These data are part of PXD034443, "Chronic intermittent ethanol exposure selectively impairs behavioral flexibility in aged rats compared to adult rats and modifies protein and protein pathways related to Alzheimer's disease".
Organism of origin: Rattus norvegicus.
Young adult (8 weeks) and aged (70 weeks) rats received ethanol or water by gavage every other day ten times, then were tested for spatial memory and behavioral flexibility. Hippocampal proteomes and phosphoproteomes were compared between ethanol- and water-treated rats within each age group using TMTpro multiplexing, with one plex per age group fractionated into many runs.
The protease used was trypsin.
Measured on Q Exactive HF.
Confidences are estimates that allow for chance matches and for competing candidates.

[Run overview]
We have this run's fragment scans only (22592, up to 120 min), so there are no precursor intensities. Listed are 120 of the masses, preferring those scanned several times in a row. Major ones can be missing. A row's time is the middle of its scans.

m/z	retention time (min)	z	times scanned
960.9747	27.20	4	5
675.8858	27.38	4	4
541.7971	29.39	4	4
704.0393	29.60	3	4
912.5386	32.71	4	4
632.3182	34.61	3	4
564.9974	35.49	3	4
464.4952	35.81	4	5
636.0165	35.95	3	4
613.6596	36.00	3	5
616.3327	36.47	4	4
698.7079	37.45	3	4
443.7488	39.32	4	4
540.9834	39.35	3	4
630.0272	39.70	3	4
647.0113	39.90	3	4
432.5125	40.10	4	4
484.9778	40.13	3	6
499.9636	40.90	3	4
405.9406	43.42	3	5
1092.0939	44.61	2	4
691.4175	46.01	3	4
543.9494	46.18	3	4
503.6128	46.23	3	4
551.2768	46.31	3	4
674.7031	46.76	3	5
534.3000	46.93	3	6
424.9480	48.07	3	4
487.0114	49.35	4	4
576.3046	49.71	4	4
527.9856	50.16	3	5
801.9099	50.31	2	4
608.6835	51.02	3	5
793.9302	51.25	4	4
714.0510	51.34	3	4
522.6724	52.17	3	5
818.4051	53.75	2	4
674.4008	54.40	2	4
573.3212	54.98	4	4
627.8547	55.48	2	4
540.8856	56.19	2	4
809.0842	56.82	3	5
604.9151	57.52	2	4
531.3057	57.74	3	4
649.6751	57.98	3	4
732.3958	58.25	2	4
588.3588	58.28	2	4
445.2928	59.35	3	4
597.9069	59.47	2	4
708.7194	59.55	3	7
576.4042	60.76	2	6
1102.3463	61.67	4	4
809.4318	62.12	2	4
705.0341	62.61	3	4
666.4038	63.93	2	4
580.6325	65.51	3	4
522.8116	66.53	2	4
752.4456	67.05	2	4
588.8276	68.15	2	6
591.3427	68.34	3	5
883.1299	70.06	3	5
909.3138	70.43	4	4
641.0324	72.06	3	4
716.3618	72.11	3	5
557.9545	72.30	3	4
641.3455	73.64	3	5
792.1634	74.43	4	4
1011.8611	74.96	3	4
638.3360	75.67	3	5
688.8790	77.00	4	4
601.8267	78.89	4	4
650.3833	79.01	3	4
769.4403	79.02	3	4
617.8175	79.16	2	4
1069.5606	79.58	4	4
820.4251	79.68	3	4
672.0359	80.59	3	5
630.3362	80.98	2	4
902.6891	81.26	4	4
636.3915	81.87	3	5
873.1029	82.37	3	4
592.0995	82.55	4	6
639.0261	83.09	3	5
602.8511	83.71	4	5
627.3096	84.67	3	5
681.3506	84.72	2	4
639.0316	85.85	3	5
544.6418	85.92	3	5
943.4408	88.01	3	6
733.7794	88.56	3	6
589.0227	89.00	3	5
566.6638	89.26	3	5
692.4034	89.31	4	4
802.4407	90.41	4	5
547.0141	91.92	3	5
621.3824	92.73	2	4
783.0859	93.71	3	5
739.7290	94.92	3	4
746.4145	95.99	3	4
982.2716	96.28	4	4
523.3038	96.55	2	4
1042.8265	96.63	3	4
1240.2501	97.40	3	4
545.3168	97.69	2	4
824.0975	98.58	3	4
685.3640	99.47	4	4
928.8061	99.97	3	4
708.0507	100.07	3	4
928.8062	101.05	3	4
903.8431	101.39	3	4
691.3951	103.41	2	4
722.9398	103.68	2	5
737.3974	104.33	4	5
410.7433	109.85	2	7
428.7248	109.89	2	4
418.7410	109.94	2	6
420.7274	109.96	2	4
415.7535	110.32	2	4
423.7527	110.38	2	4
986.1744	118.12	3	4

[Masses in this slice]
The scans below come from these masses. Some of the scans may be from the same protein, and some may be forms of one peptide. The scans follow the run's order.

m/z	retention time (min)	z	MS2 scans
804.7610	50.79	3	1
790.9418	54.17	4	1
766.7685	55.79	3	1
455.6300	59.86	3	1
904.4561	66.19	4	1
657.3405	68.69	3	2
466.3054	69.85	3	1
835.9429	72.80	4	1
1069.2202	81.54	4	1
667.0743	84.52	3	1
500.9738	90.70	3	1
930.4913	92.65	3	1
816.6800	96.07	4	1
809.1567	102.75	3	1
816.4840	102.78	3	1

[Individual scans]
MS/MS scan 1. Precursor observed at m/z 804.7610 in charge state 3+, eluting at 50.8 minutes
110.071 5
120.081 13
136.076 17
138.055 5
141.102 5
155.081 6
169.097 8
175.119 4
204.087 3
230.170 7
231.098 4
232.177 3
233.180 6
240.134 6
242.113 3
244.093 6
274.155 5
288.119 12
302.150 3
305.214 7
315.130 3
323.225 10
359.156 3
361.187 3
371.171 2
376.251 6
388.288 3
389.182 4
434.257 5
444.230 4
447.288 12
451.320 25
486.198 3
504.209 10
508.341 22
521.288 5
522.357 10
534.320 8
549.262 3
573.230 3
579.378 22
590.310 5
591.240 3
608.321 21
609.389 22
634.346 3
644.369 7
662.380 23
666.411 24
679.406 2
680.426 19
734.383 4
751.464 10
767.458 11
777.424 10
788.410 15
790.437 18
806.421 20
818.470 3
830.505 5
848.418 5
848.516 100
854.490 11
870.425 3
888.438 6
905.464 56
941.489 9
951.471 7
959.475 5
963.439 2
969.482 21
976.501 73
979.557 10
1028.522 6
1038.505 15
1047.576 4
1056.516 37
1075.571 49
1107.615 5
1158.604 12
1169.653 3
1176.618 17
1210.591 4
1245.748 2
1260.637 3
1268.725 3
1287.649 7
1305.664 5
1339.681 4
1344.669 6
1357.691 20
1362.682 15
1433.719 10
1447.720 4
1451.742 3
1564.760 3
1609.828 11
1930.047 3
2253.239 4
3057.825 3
Matched peaks: int PA-CO (141.102), int PA (169.097), int TE (231.098), int PAA (240.134), int QD (244.093), int TEG (288.119), intact tag (305.214), int QDA (315.130), int TEGA (359.156), b1 (376.251), b2 (447.288), y1 (451.320), y2 (508.341), b3 (534.320), y3 (609.389), b4-H2O (644.369), b4 (662.380), y4 (680.426), y5 (751.464), b5 (790.437), y6-H2O (830.505), y6 (848.516), b6-NH3 (888.438), b6 (905.464), b7-NH3 (959.475), b7 (976.501), y7 (979.557), a8 (1047.576), b8 (1075.571), y9 (1107.615), b9-H2O (1158.604), b9 (1176.618), b10-H2O (1287.649), b10 (1305.664), b11-H2O (1344.669), b11 (1362.682), b12 (1433.719), b13 (1564.760)
Call: [+304.2071]-AASQQDAVTEGAMPAATGK[+304.2071] (prob. 0.99)
Protein: Myb-binding protein 1A (Mybbp1a, O35821)
Probable co-eluting peptide: [+304.2071]-ESSPTYSPGFSDSTSGAK[+304.2071]/3 at m/z 805.07, with b2 (521.288), y2 (522.357), y3 (579.378), b3 (608.321), y4 (666.411), y5 (767.458), b5 (806.421), y6 (854.490), b6 (969.482), b7 (1056.516), b9 (1210.591), y10 (1260.637), y11 (1357.691)

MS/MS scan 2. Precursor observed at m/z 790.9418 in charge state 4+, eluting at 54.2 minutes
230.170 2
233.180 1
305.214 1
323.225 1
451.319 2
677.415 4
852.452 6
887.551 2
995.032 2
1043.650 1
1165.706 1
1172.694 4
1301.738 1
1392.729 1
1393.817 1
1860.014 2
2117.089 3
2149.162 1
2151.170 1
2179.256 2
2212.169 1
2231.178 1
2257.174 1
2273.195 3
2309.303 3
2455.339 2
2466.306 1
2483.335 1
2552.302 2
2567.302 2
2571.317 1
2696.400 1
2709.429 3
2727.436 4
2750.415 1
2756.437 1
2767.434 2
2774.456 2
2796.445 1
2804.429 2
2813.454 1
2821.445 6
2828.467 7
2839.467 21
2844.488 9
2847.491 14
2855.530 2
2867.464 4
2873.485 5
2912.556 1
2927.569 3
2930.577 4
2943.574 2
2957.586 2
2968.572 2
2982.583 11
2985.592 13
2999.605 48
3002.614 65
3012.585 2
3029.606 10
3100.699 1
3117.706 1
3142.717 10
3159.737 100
Matched peaks: intact tag (305.214), y1 (451.319), y3 (677.415), b4 (852.452), y5 (887.551), b11^2 (995.032), y6 (1043.650), y7 (1172.694), y8 (1301.738), b10 (1860.014), b13-NH3 (2257.174), y14 (2309.303), b15-H2O (2466.306)
Call: [+304.2071]-FREDEGFIK[+304.2071]EEERPLPEK[+304.2071] (prob. 0.90)
Protein: Potassium voltage-gated channel subfamily A member 1 (Kcna1, P10499)

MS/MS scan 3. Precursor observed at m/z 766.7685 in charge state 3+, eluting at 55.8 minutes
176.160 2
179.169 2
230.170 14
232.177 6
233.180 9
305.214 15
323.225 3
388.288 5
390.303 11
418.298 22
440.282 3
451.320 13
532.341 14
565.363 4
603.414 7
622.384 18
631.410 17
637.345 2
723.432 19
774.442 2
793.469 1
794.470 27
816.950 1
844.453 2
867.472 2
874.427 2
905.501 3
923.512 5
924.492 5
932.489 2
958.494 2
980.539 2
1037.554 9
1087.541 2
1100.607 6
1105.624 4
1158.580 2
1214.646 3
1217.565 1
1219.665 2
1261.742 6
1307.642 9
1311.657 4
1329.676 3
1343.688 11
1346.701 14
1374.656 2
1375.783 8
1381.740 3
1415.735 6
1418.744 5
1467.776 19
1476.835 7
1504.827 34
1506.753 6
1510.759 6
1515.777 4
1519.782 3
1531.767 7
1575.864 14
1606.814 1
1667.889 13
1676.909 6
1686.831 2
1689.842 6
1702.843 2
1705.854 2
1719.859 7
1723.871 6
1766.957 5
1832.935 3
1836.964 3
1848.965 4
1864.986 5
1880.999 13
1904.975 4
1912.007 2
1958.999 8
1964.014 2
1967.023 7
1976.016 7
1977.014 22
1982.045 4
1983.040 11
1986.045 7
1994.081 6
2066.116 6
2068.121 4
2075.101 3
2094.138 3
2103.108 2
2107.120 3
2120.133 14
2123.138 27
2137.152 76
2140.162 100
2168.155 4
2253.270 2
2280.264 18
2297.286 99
Matched peaks: no ion series assigned
Call: not identified

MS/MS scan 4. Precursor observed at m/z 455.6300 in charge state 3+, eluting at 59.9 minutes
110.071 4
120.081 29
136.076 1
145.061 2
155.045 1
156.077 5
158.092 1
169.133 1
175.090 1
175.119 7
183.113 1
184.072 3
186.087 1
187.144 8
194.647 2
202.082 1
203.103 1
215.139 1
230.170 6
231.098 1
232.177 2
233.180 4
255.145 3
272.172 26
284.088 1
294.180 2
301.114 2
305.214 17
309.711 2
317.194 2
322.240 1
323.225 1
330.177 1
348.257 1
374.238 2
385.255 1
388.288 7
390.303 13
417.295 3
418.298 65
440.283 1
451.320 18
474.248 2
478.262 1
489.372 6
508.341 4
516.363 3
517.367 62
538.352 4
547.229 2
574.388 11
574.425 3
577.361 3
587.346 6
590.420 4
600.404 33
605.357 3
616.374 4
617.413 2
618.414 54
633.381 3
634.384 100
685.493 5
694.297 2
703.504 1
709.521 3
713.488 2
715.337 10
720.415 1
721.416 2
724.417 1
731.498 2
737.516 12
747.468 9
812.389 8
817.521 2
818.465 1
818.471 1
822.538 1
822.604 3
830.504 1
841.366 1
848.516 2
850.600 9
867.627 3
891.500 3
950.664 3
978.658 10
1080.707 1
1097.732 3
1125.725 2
Matched peaks: int GS[-18.0106]G (184.072), int TI-CO (187.144), int TI (215.139), intact tag (305.214), y5^2 (374.238), a1 (390.303), b1 (418.298), y1 (451.320), a2 (489.372), y2 (508.341), b2 (517.367), y3 (577.361), a3 (590.420), b3-H2O (600.404), y4-H2O (616.374), b3 (618.414), y4 (634.384), a4 (703.504), b4-H2O (713.488), b4 (731.498), y5 (747.468), y6-H2O (830.504), y6 (848.516)
Call: [+304.2071]-LVTIGS[-18.0106]GK[+304.2071] (prob. 0.90)
Protein: Glutamate receptor ionotropic, NMDA 2B (Grin2b, Q00960) (or a close relative)

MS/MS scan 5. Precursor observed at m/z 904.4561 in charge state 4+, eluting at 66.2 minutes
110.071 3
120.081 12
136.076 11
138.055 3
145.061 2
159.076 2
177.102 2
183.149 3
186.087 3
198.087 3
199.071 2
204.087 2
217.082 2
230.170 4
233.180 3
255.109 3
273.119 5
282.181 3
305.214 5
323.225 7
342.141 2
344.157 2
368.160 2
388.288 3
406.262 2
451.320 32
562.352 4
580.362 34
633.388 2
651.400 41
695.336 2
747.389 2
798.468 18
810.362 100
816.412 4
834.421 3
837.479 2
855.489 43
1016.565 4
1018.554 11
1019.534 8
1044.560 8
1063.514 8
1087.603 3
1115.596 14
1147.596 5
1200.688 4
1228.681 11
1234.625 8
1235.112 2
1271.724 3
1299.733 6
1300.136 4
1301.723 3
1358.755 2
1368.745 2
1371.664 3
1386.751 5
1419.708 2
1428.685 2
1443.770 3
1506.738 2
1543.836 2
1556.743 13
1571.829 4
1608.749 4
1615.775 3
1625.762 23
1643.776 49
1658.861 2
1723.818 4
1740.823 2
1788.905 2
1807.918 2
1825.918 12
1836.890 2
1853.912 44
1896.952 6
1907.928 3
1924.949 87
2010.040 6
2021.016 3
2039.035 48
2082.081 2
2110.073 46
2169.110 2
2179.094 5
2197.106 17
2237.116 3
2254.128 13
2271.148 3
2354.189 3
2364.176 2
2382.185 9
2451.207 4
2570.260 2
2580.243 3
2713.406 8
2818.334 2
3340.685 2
Matched peaks: Imm-F (120.081), Imm-Y (136.076), int SG (145.061), int AS (159.076), int GQ (186.087), int SE-H2O (199.071), int SE (217.082), int GQS-H2O (255.109), int GQS (273.119), int PIA (282.181), intact tag (305.214), int ASGQ (344.157), int YGF (368.160), b1 (406.262), y1 (451.320), y2-H2O (562.352), y2 (580.362), y3-H2O (633.388), y3 (651.400), b3 (695.336), y4 (798.468), b4 (810.362), y5-H2O (837.479), y5 (855.489), y6 (1018.554), b6 (1063.514), y7 (1147.596), y8 (1234.625), b9 (1371.664), y10 (1419.708), b10 (1428.685), y11 (1506.738), b11 (1556.743), a12 (1615.775), b12-H2O (1625.762), b12 (1643.776), b13 (1740.823), a14 (1825.918), b14-NH3 (1836.890), b14 (1853.912), a15 (1896.952), b15-NH3 (1907.928), b15 (1924.949), b16-NH3 (2021.016), y18-H2O (2169.110), b18-NH3 (2179.094), b20-NH3 (2364.176), b21-NH3 (2451.207), b22-NH3 (2580.243)
Call: [+304.2071]-TC[+57.0215]EDPRPPNGQSPIALASGQSEYGFAEK[+304.2071] (prob. 0.99)
Protein: Bridge-like lipid transfer protein family member 3A (Bltp3a, A0A8I5ZTR4)

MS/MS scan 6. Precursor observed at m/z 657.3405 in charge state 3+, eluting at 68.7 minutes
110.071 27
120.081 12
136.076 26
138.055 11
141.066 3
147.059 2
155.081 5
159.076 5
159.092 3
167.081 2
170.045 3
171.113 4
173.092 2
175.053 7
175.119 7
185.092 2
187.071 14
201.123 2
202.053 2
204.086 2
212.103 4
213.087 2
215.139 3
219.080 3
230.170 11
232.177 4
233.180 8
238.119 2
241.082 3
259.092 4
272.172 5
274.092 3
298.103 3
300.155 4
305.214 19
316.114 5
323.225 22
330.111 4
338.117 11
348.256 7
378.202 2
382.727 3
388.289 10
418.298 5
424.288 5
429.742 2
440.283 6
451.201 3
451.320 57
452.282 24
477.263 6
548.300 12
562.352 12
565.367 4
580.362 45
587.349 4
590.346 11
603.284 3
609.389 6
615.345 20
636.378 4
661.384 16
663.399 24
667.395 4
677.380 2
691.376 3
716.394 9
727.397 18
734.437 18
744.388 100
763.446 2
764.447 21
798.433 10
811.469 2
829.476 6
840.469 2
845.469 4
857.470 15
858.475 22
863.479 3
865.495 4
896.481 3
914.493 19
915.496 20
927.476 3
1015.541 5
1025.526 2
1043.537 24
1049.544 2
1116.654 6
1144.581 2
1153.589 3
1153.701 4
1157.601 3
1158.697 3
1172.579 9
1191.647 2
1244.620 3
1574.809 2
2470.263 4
Matched peaks: Imm-F (120.081), Imm-Y (136.076), int GE-CO (159.076), int LG (171.113), int GE (187.071), int AM[+15.9949] (219.080), int EE-H2O (241.082), int EE (259.092), int GEE-H2O (298.103), int ELG (300.155), intact tag (305.214), int GEE (316.114), a1 (424.288), y1 (451.320), b1 (452.282), y2-H2O (562.352), y2 (580.362), a2 (587.349), b2 (615.345), y3-CH4SO (663.399), a3 (716.394), y3 (727.397), y4-CH4SO (734.437), b3 (744.388), y4 (798.433), a4 (829.476), b4 (857.470), y5-CH4SO (863.479), b5-H2O (896.481), b5 (914.493), b5 13C (915.496), y5 (927.476), a6 (1015.541), b6-H2O (1025.526), b6 (1043.537), y7-CH4SO (1049.544), a7 (1144.581), b7 (1172.579)
Call: [+304.2071]-FYELGEEAM[+15.9949]EK[+304.2071] (prob. 0.99)
Protein: Potassium voltage-gated channel subfamily A member 1 (Kcna1, P10499)

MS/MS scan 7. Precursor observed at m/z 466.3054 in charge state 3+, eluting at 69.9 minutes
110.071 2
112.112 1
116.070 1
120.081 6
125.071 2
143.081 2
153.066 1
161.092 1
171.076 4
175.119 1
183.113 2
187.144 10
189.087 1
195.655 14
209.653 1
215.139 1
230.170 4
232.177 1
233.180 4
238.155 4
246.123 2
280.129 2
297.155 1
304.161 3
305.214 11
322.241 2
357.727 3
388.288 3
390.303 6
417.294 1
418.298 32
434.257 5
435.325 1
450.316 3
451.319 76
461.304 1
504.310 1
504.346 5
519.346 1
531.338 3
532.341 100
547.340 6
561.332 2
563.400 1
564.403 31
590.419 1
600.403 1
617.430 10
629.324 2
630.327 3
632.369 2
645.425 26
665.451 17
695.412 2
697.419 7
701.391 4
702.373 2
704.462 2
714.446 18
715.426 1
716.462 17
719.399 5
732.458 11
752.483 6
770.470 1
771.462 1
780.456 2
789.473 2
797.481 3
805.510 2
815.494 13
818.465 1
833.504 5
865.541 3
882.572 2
Matched peaks: int ST-CO (161.092), int ST-H2O (171.076), int TL-CO (187.144), int ST (189.087), int TL (215.139), intact tag (305.214), a1 (390.303), b1 (418.298), y1 (451.319), a2 (504.346), b2 (532.341), y2 (564.403), a3 (617.430), b3 (645.425), y3 (665.451), a4 (704.462), b4-H2O (714.446), b4-NH3 (715.426), b4 (732.458), y4 (752.483), a5 (805.510), b5-H2O (815.494), b5 (833.504)
Call: [+304.2071]-INLSTLK[+304.2071] (prob. 0.99)
Protein: Bridge-like lipid transfer protein family member 3A (Bltp3a, A0A8I5ZTR4)

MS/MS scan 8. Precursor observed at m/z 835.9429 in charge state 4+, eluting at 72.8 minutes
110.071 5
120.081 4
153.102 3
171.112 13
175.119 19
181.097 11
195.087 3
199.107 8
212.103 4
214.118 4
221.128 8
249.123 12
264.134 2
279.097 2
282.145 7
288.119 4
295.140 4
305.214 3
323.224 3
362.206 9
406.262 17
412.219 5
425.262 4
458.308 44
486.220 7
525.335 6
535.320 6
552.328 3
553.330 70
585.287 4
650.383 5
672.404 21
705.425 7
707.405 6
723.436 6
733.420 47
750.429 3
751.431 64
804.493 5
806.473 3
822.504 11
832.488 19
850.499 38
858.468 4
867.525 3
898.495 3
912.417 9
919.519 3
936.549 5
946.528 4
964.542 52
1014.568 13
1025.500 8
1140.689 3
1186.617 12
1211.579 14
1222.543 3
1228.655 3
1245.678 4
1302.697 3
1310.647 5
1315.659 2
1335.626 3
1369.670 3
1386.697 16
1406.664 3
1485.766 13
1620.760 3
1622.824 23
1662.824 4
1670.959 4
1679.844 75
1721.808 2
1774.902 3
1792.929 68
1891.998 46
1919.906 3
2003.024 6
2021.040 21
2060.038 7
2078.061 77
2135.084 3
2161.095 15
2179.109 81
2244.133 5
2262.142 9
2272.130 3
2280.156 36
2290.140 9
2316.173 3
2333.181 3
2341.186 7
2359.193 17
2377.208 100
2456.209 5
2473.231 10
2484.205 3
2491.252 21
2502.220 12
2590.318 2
Matched peaks: Imm-H (110.071), Imm-F (120.081), int IG (171.112), y1 (175.119), int PT-H2O (181.097), int GH (195.087), int PT (199.107), int NP (212.103), int VN (214.118), int TGE (288.119), intact tag (305.214), b1 (406.262), int PTVN (412.219), y4 (458.308), int PTTGE (486.220), a2 (525.335), b2-H2O (535.320), b2 (553.330), int PTTGEV (585.287), b3 (650.383), y6 (672.404), a4 (723.436), b4-H2O (733.420), b4 (751.431), a5 (822.504), b5-H2O (832.488), b5 (850.499), y8 (858.468), a6 (936.549), b6-H2O (946.528), b6 (964.542), y9 (1014.568), y11 (1186.617), b9-H2O (1245.678), b10-H2O (1302.697), y12 (1315.659), y13-NH3 (1369.670), y13 (1386.697), y14 (1485.766), y15 (1622.824), y16-NH3 (1662.824), y16 (1679.844), y17 (1792.929), y18 (1891.998), y19-H2O (2003.024), y19 (2021.040), y20-H2O (2060.038), y20 (2078.061), y21-H2O (2161.095), y21 (2179.109), y22-H2O (2262.142), y22 (2280.156), y23-H2O (2359.193), y23 (2377.208), y24-H2O (2473.231), y24 (2491.252), y25 (2590.318)
Call: [+304.2071]-TFPTVNPTTGEVIGHVAEGDRADVDLAVR (prob. 0.99)
Protein: Aldehyde dehydrogenase X, mitochondrial (Aldh1b1, Q66HF8)

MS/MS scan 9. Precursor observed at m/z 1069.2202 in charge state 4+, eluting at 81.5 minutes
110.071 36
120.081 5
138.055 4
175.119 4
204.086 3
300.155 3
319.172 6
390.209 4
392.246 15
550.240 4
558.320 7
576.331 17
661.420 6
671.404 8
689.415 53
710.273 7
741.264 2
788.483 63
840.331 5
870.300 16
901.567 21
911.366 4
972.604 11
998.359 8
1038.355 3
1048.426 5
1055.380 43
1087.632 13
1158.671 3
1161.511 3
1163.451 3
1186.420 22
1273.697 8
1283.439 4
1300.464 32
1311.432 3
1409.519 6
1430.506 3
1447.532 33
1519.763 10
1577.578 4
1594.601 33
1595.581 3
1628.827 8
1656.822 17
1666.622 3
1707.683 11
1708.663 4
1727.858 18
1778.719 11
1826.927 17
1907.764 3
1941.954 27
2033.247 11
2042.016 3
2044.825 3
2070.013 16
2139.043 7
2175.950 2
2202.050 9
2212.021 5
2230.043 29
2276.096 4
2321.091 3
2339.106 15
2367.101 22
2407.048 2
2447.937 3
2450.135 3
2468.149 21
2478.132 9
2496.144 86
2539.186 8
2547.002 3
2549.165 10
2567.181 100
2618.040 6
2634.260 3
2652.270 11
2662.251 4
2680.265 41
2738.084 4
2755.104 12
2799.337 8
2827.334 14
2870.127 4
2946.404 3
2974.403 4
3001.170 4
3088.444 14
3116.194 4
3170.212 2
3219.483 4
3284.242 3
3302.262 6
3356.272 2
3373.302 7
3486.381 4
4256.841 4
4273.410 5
Matched peaks: Imm-H (110.071), Imm-F (120.081), y1 (175.119), int LAD (300.155), y3 (319.172), y4 (390.209), b1 (392.246), y5 (550.240), b3-H2O (558.320), b3 (576.331), a4 (661.420), b4-H2O (671.404), b4 (689.415), y6 (710.273), b5 (788.483), y7 (870.300), b6 (901.567), b7 (972.604), y8 (998.359), y9-NH3 (1038.355), y9 (1055.380), b8 (1087.632), b9 (1158.671), y10 (1186.420), b10 (1273.697), y11-NH3 (1283.439), y11 (1300.464), y12-NH3 (1430.506), y12 (1447.532), b12 (1519.763), y13-NH3 (1577.578), y13 (1594.601), a13 (1628.827), b13 (1656.822), y14 (1707.683), b14 (1727.858), y15 (1778.719), b15 (1826.927), y16 (1907.764), b16 (1941.954), a17 (2042.016), y17 (2044.825), b17 (2070.013), a18 (2202.050), b18-H2O (2212.021), b18 (2230.043), a19 (2339.106), b19 (2367.101), y20 (2447.937), a20 (2468.149), b20-H2O (2478.132), b20 (2496.144), a21 (2539.186), y21 (2547.002), b21-H2O (2549.165), b21 (2567.181), y22 (2618.040), a22 (2652.270), b22-H2O (2662.251), b22 (2680.265), y23-NH3 (2738.084), y23 (2755.104), a23 (2799.337), b23 (2827.334), y24 (2870.127), a24 (2946.404), b24 (2974.403), y25 (3001.170), b25 (3088.444), y26 (3116.194), y27-NH3 (3170.212), b26 (3219.483), y28-H2O (3284.242), y28 (3302.262), y29-NH3 (3356.272), y29 (3373.302), y30 (3486.381)
Call: [+304.2071]-SPSIVLADADMDHAVDQC[+57.0215]HEALFFNMGQC[+57.0215]C[+57.0215]C[+57.0215]AGSR (prob. 0.99)
Protein: Aldehyde dehydrogenase X, mitochondrial (Aldh1b1, Q66HF8)

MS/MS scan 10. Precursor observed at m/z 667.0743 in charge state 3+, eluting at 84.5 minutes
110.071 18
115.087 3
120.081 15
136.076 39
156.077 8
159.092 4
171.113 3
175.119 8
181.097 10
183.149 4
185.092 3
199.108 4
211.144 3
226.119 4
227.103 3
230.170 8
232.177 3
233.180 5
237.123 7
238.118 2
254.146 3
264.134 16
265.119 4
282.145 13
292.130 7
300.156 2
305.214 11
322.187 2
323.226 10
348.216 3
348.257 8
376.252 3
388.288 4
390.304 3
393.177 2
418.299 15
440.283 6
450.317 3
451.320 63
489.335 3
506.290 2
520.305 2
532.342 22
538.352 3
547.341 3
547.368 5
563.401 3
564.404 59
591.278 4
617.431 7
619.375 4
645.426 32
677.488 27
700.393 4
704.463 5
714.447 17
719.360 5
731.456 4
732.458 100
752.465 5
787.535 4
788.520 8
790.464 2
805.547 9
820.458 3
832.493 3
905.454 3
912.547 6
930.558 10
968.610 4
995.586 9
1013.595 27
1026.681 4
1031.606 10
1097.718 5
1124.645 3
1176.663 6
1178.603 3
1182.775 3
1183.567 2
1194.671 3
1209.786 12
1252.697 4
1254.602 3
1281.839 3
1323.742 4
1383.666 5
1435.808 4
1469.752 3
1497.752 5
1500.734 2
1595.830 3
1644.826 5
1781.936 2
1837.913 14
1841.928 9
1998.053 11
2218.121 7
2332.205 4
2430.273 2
Matched peaks: Imm-Y (136.076), int PT-CO (171.113), int PT-H2O (181.097), int SP (185.092), int PT (199.108), int TY-CO (237.123), int YQ-CO (264.134), int TY (265.119), int PTT-H2O (282.145), int YQ (292.130), int PTT (300.156), intact tag (305.214), a1 (390.304), int TYQ (393.177), b1 (418.299), y1 (451.320), b2 (532.342), y2 (564.404), int PTTYQ (591.278), a3 (617.431), b3 (645.426), y3 (677.488), a4 (704.463), b4-H2O (714.447), b4 (732.458), y4-H2O (787.535), y4-NH3 (788.520), y4 (805.547), b6-H2O (912.547), b6 (930.558), y5 (968.610), b7-H2O (1013.595), b7 (1031.606), b8-H2O (1176.663), b8 (1194.671), b10 (1435.808)
Call: [+304.2071]-INISPTTYQLLK[+304.2071] (prob. 0.99)
Protein: Guanylate cyclase soluble subunit alpha-2 (Gucy1a2, Q9WVI4)

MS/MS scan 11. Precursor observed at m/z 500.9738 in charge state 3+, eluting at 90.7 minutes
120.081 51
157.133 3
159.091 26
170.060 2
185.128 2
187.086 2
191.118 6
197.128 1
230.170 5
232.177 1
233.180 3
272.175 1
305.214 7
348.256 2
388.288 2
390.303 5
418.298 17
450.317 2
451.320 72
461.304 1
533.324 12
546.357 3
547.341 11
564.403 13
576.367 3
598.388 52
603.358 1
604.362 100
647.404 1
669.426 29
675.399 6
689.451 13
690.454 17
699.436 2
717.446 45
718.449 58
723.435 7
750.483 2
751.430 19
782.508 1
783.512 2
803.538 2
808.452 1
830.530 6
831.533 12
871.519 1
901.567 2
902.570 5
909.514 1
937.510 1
Matched peaks: Imm-F (120.081), Imm-W (159.091), intact tag (305.214), a1 (390.303), b1 (418.298), y1 (451.320), b2 (533.324), y2 (564.403), a3 (576.367), b3 (604.362), a4 (723.435), y3 (750.483), b4 (751.430), a5 (909.514), b5 (937.510)
Call: [+304.2071]-LDAFWLK[+304.2071] (prob. 0.99)
Protein: Bridge-like lipid transfer protein family member 3A (Bltp3a, A0A8I5ZTR4)

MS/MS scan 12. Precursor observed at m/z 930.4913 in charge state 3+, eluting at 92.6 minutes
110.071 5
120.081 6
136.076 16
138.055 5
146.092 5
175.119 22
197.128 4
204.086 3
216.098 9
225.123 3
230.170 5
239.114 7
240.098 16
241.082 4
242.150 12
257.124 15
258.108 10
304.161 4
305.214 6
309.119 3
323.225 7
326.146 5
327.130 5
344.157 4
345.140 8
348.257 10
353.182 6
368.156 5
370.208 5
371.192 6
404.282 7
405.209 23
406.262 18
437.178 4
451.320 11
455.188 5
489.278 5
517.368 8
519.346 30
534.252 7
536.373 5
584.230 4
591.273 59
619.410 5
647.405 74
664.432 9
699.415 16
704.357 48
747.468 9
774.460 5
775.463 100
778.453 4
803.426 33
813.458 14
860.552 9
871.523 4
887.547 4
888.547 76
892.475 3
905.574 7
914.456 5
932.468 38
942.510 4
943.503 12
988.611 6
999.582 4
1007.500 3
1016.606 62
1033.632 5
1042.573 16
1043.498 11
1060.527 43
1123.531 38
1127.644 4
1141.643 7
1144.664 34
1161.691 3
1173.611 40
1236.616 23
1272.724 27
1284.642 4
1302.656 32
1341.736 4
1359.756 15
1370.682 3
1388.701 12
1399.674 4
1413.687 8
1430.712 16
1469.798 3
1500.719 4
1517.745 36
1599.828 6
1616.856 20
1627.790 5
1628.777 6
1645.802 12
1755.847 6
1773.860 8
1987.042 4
Matched peaks: y1 (175.119), int QS (216.098), int QE-H2O (240.098), int LQ (242.150), int QQ (257.124), int QE (258.108), y2 (304.161), intact tag (305.214), int QQS-H2O (326.146), int SQE-H2O (327.130), int QQS (344.157), int SQE (345.140), int QEL-H2O (353.182), int LQQ (370.208), int QEL (371.192), y3 (405.209), b1 (406.262), b2 (519.346), y4 (534.252), y5 (591.273), a3 (619.410), b3 (647.405), y6 (704.357), a4 (747.468), b4 (775.463), y7 (803.426), a5 (860.552), b5-NH3 (871.523), b5 (888.547), y8-H2O (914.456), y8 (932.468), a6 (988.611), b6-NH3 (999.582), b6 (1016.606), y9-NH3 (1043.498), y9 (1060.527), b7-NH3 (1127.644), b7 (1144.664), y10 (1173.611), b8 (1272.724), y11-H2O (1284.642), y11 (1302.656), b9-H2O (1341.736), b9 (1359.756), y12-NH3 (1413.687), y12 (1430.712), b10-H2O (1469.798), y13-NH3 (1500.719), y13 (1517.745), b11-NH3 (1599.828), b11 (1616.856), y14-H2O (1627.790), y14-NH3 (1628.777), y14 (1645.802), y15-H2O (1755.847), y15 (1773.860), b14 (1987.042)
Call: [+304.2071]-TLQQLQQQSQELQEVLGETER (prob. 0.99)
Protein: V-type proton ATPase subunit a (Tcirg1, A0A8I5ZND3)

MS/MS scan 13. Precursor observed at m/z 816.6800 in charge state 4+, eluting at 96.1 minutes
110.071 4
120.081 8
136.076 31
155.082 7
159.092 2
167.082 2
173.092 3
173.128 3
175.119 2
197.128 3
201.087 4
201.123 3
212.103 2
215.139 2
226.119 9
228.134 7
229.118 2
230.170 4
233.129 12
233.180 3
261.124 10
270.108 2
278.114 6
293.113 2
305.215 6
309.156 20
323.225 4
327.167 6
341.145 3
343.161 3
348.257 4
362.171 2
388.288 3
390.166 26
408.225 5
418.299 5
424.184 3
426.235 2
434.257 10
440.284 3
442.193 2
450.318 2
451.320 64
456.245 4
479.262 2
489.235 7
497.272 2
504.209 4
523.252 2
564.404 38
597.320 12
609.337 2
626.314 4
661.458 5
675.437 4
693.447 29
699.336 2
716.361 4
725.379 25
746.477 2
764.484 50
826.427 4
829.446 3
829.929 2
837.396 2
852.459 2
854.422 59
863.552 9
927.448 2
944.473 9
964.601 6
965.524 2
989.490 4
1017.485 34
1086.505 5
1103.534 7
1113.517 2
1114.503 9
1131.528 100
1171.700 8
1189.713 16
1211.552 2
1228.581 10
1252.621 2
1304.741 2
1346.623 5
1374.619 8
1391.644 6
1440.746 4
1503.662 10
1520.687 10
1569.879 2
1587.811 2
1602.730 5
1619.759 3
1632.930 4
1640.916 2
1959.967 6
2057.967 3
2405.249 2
Matched peaks: Imm-Y (136.076), int PG (155.082), int AT (173.092), int TV-CO (173.128), int AE (201.087), int TV (201.123), int NP (212.103), int PGA (226.119), int LN (228.134), int EV (229.118), int PY-CO (233.129), int PY (261.124), int DPG (270.108), int YN (278.114), int EY (293.113), intact tag (305.215), int PGAT (327.167), int DPGA (341.145), int NLD (343.161), int PYE (390.166), int PGATV (426.235), b1 (434.257), int VLNL (440.284), y1 (451.320), int EVLN (456.245), int PYEV (489.235), int PGATVA (497.272), int EYNP (504.209), y2 (564.404), b2 (597.320), y3-H2O (675.437), y3 (693.447), int PYEVLN (716.361), b3 (725.379), y4-H2O (746.477), y4 (764.484), a4 (826.427), b4-NH3 (837.396), b4 (854.422), y5 (863.552), y6 (964.601), a5 (989.490), b5 (1017.485), a6 (1103.534), b6-H2O (1113.517), b6-NH3 (1114.503), b6 (1131.528), y9-H2O (1171.700), y9 (1189.713), b7-NH3 (1211.552), b7 (1228.581), y10 (1304.741), b8-NH3 (1374.619), b8 (1391.644), b9-NH3 (1503.662), b9 (1520.687), b10-NH3 (1602.730), b10 (1619.759), b13 (1959.967), b14-NH3 (2057.967)
Call: [+304.2071]-EYQEYNPYEVLNLDPGATVAEIK[+304.2071] (prob. 0.99)
Protein: SEC63 homolog, protein translocation regulator (Sec63, A0A8I5ZYJ9)

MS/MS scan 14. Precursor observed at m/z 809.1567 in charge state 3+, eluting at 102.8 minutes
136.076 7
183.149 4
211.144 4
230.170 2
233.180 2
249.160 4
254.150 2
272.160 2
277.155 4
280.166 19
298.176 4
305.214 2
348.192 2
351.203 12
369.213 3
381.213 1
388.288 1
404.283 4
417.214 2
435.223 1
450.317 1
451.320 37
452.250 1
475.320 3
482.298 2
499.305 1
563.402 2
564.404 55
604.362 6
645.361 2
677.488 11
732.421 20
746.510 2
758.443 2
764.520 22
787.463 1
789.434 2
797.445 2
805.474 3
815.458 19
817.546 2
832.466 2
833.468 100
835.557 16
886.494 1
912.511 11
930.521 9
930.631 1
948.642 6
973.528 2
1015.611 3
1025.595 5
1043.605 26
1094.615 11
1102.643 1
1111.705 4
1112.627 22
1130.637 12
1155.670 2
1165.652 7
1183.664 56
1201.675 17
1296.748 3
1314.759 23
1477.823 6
Matched peaks: Imm-Y (136.076), int PL-CO (183.149), int PL (211.144), int LY-CO (249.160), int LSA-H2O (254.150), int LSA (272.160), int LY (277.155), int PLS-H2O (280.166), int PLS (298.176), intact tag (305.214), int ALY (348.192), int PLSA (369.213), b1 (404.283), int SALY (435.223), y1 (451.320), b2 (475.320), int PLSAL (482.298), y2 (564.404), b3 (604.362), int PLSALY (645.361), y3 (677.488), b4 (732.421), y4-H2O (746.510), y4 (764.520), a5 (805.474), b5-H2O (815.458), y5-H2O (817.546), b5 (833.468), y5 (835.557), b6-H2O (912.511), b6 (930.521), y6-H2O (930.631), y6 (948.642), a7 (1015.611), b7-H2O (1025.595), b7 (1043.605), a8 (1102.643), y7 (1111.705), b8-H2O (1112.627), b8 (1130.637), b9-H2O (1183.664), b9 (1201.675), b10-H2O (1296.748), b10 (1314.759), b11 (1477.823)
Call: [+304.2071]-VAEQTPLSALYLASLIK[+304.2071] (prob. 0.99)
Protein: Aldehyde dehydrogenase X, mitochondrial (Aldh1b1, Q66HF8)

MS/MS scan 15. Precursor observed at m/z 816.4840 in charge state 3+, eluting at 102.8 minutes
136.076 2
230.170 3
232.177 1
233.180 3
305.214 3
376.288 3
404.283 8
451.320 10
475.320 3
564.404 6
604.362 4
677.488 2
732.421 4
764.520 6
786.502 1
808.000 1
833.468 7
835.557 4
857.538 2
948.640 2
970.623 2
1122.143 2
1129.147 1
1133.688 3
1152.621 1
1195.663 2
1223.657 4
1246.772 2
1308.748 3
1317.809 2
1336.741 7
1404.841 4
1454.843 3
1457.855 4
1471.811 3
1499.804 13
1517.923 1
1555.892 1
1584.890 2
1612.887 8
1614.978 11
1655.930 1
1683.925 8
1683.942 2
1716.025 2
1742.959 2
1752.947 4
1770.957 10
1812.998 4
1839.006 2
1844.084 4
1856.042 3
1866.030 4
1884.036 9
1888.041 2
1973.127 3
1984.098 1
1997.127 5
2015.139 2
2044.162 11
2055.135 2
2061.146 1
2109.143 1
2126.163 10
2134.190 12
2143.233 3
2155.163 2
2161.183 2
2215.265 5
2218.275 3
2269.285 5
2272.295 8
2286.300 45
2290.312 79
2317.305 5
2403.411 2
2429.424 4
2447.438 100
Matched peaks: no ion series assigned
Call: not identified

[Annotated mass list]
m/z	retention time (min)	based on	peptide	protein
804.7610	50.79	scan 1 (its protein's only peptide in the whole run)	[+304.2071]-AASQQDAVTEGAMPAATGK[+304.2071]	Mybbp1a (rests on one peptide)
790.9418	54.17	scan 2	[+304.2071]-FREDEGFIK[+304.2071]EEERPLPEK[+304.2071]	Kcna1
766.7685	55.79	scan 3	no label	-
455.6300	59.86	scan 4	[+304.2071]-LVTIGS[-18.0106]GK[+304.2071]	Grin2b (or a close relative)
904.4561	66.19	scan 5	[+304.2071]-TC[+57.0215]EDPRPPNGQSPIALASGQSEYGFAEK[+304.2071]	Bltp3a
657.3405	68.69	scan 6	[+304.2071]-FYELGEEAM[+15.9949]EK[+304.2071]	Kcna1
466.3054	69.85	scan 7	[+304.2071]-INLSTLK[+304.2071]	Bltp3a
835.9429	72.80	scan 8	[+304.2071]-TFPTVNPTTGEVIGHVAEGDRADVDLAVR	Aldh1b1
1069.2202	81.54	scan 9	[+304.2071]-SPSIVLADADMDHAVDQC[+57.0215]HEALFFNMGQC[+57.0215]C[+57.0215]C[+57.0215]AGSR	Aldh1b1
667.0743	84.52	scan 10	[+304.2071]-INISPTTYQLLK[+304.2071]	Gucy1a2
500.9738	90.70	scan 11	[+304.2071]-LDAFWLK[+304.2071]	Bltp3a
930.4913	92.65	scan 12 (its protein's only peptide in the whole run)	[+304.2071]-TLQQLQQQSQELQEVLGETER	Tcirg1 (rests on one peptide)
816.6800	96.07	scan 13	[+304.2071]-EYQEYNPYEVLNLDPGATVAEIK[+304.2071]	Sec63
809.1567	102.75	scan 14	[+304.2071]-VAEQTPLSALYLASLIK[+304.2071]	Aldh1b1
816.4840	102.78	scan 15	no label	-

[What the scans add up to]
- Scans 2 and 6: 2 peptides of Potassium voltage-gated channel subfamily A member 1 (Kcna1, P10499). These scans cover residues 119-147 of its 495 residues.
- Scans 5, 7 and 11: 3 peptides of Bridge-like lipid transfer protein family member 3A (Bltp3a, A0A8I5ZTR4). These scans cover residues 25-31, 93-120 and 581-587 of its 1447 residues.
- Scans 8, 9 and 14: 3 peptides of Aldehyde dehydrogenase X, mitochondrial (Aldh1b1, Q66HF8). These scans cover residues 55-83, 212-228 and 292-326 of its 519 residues.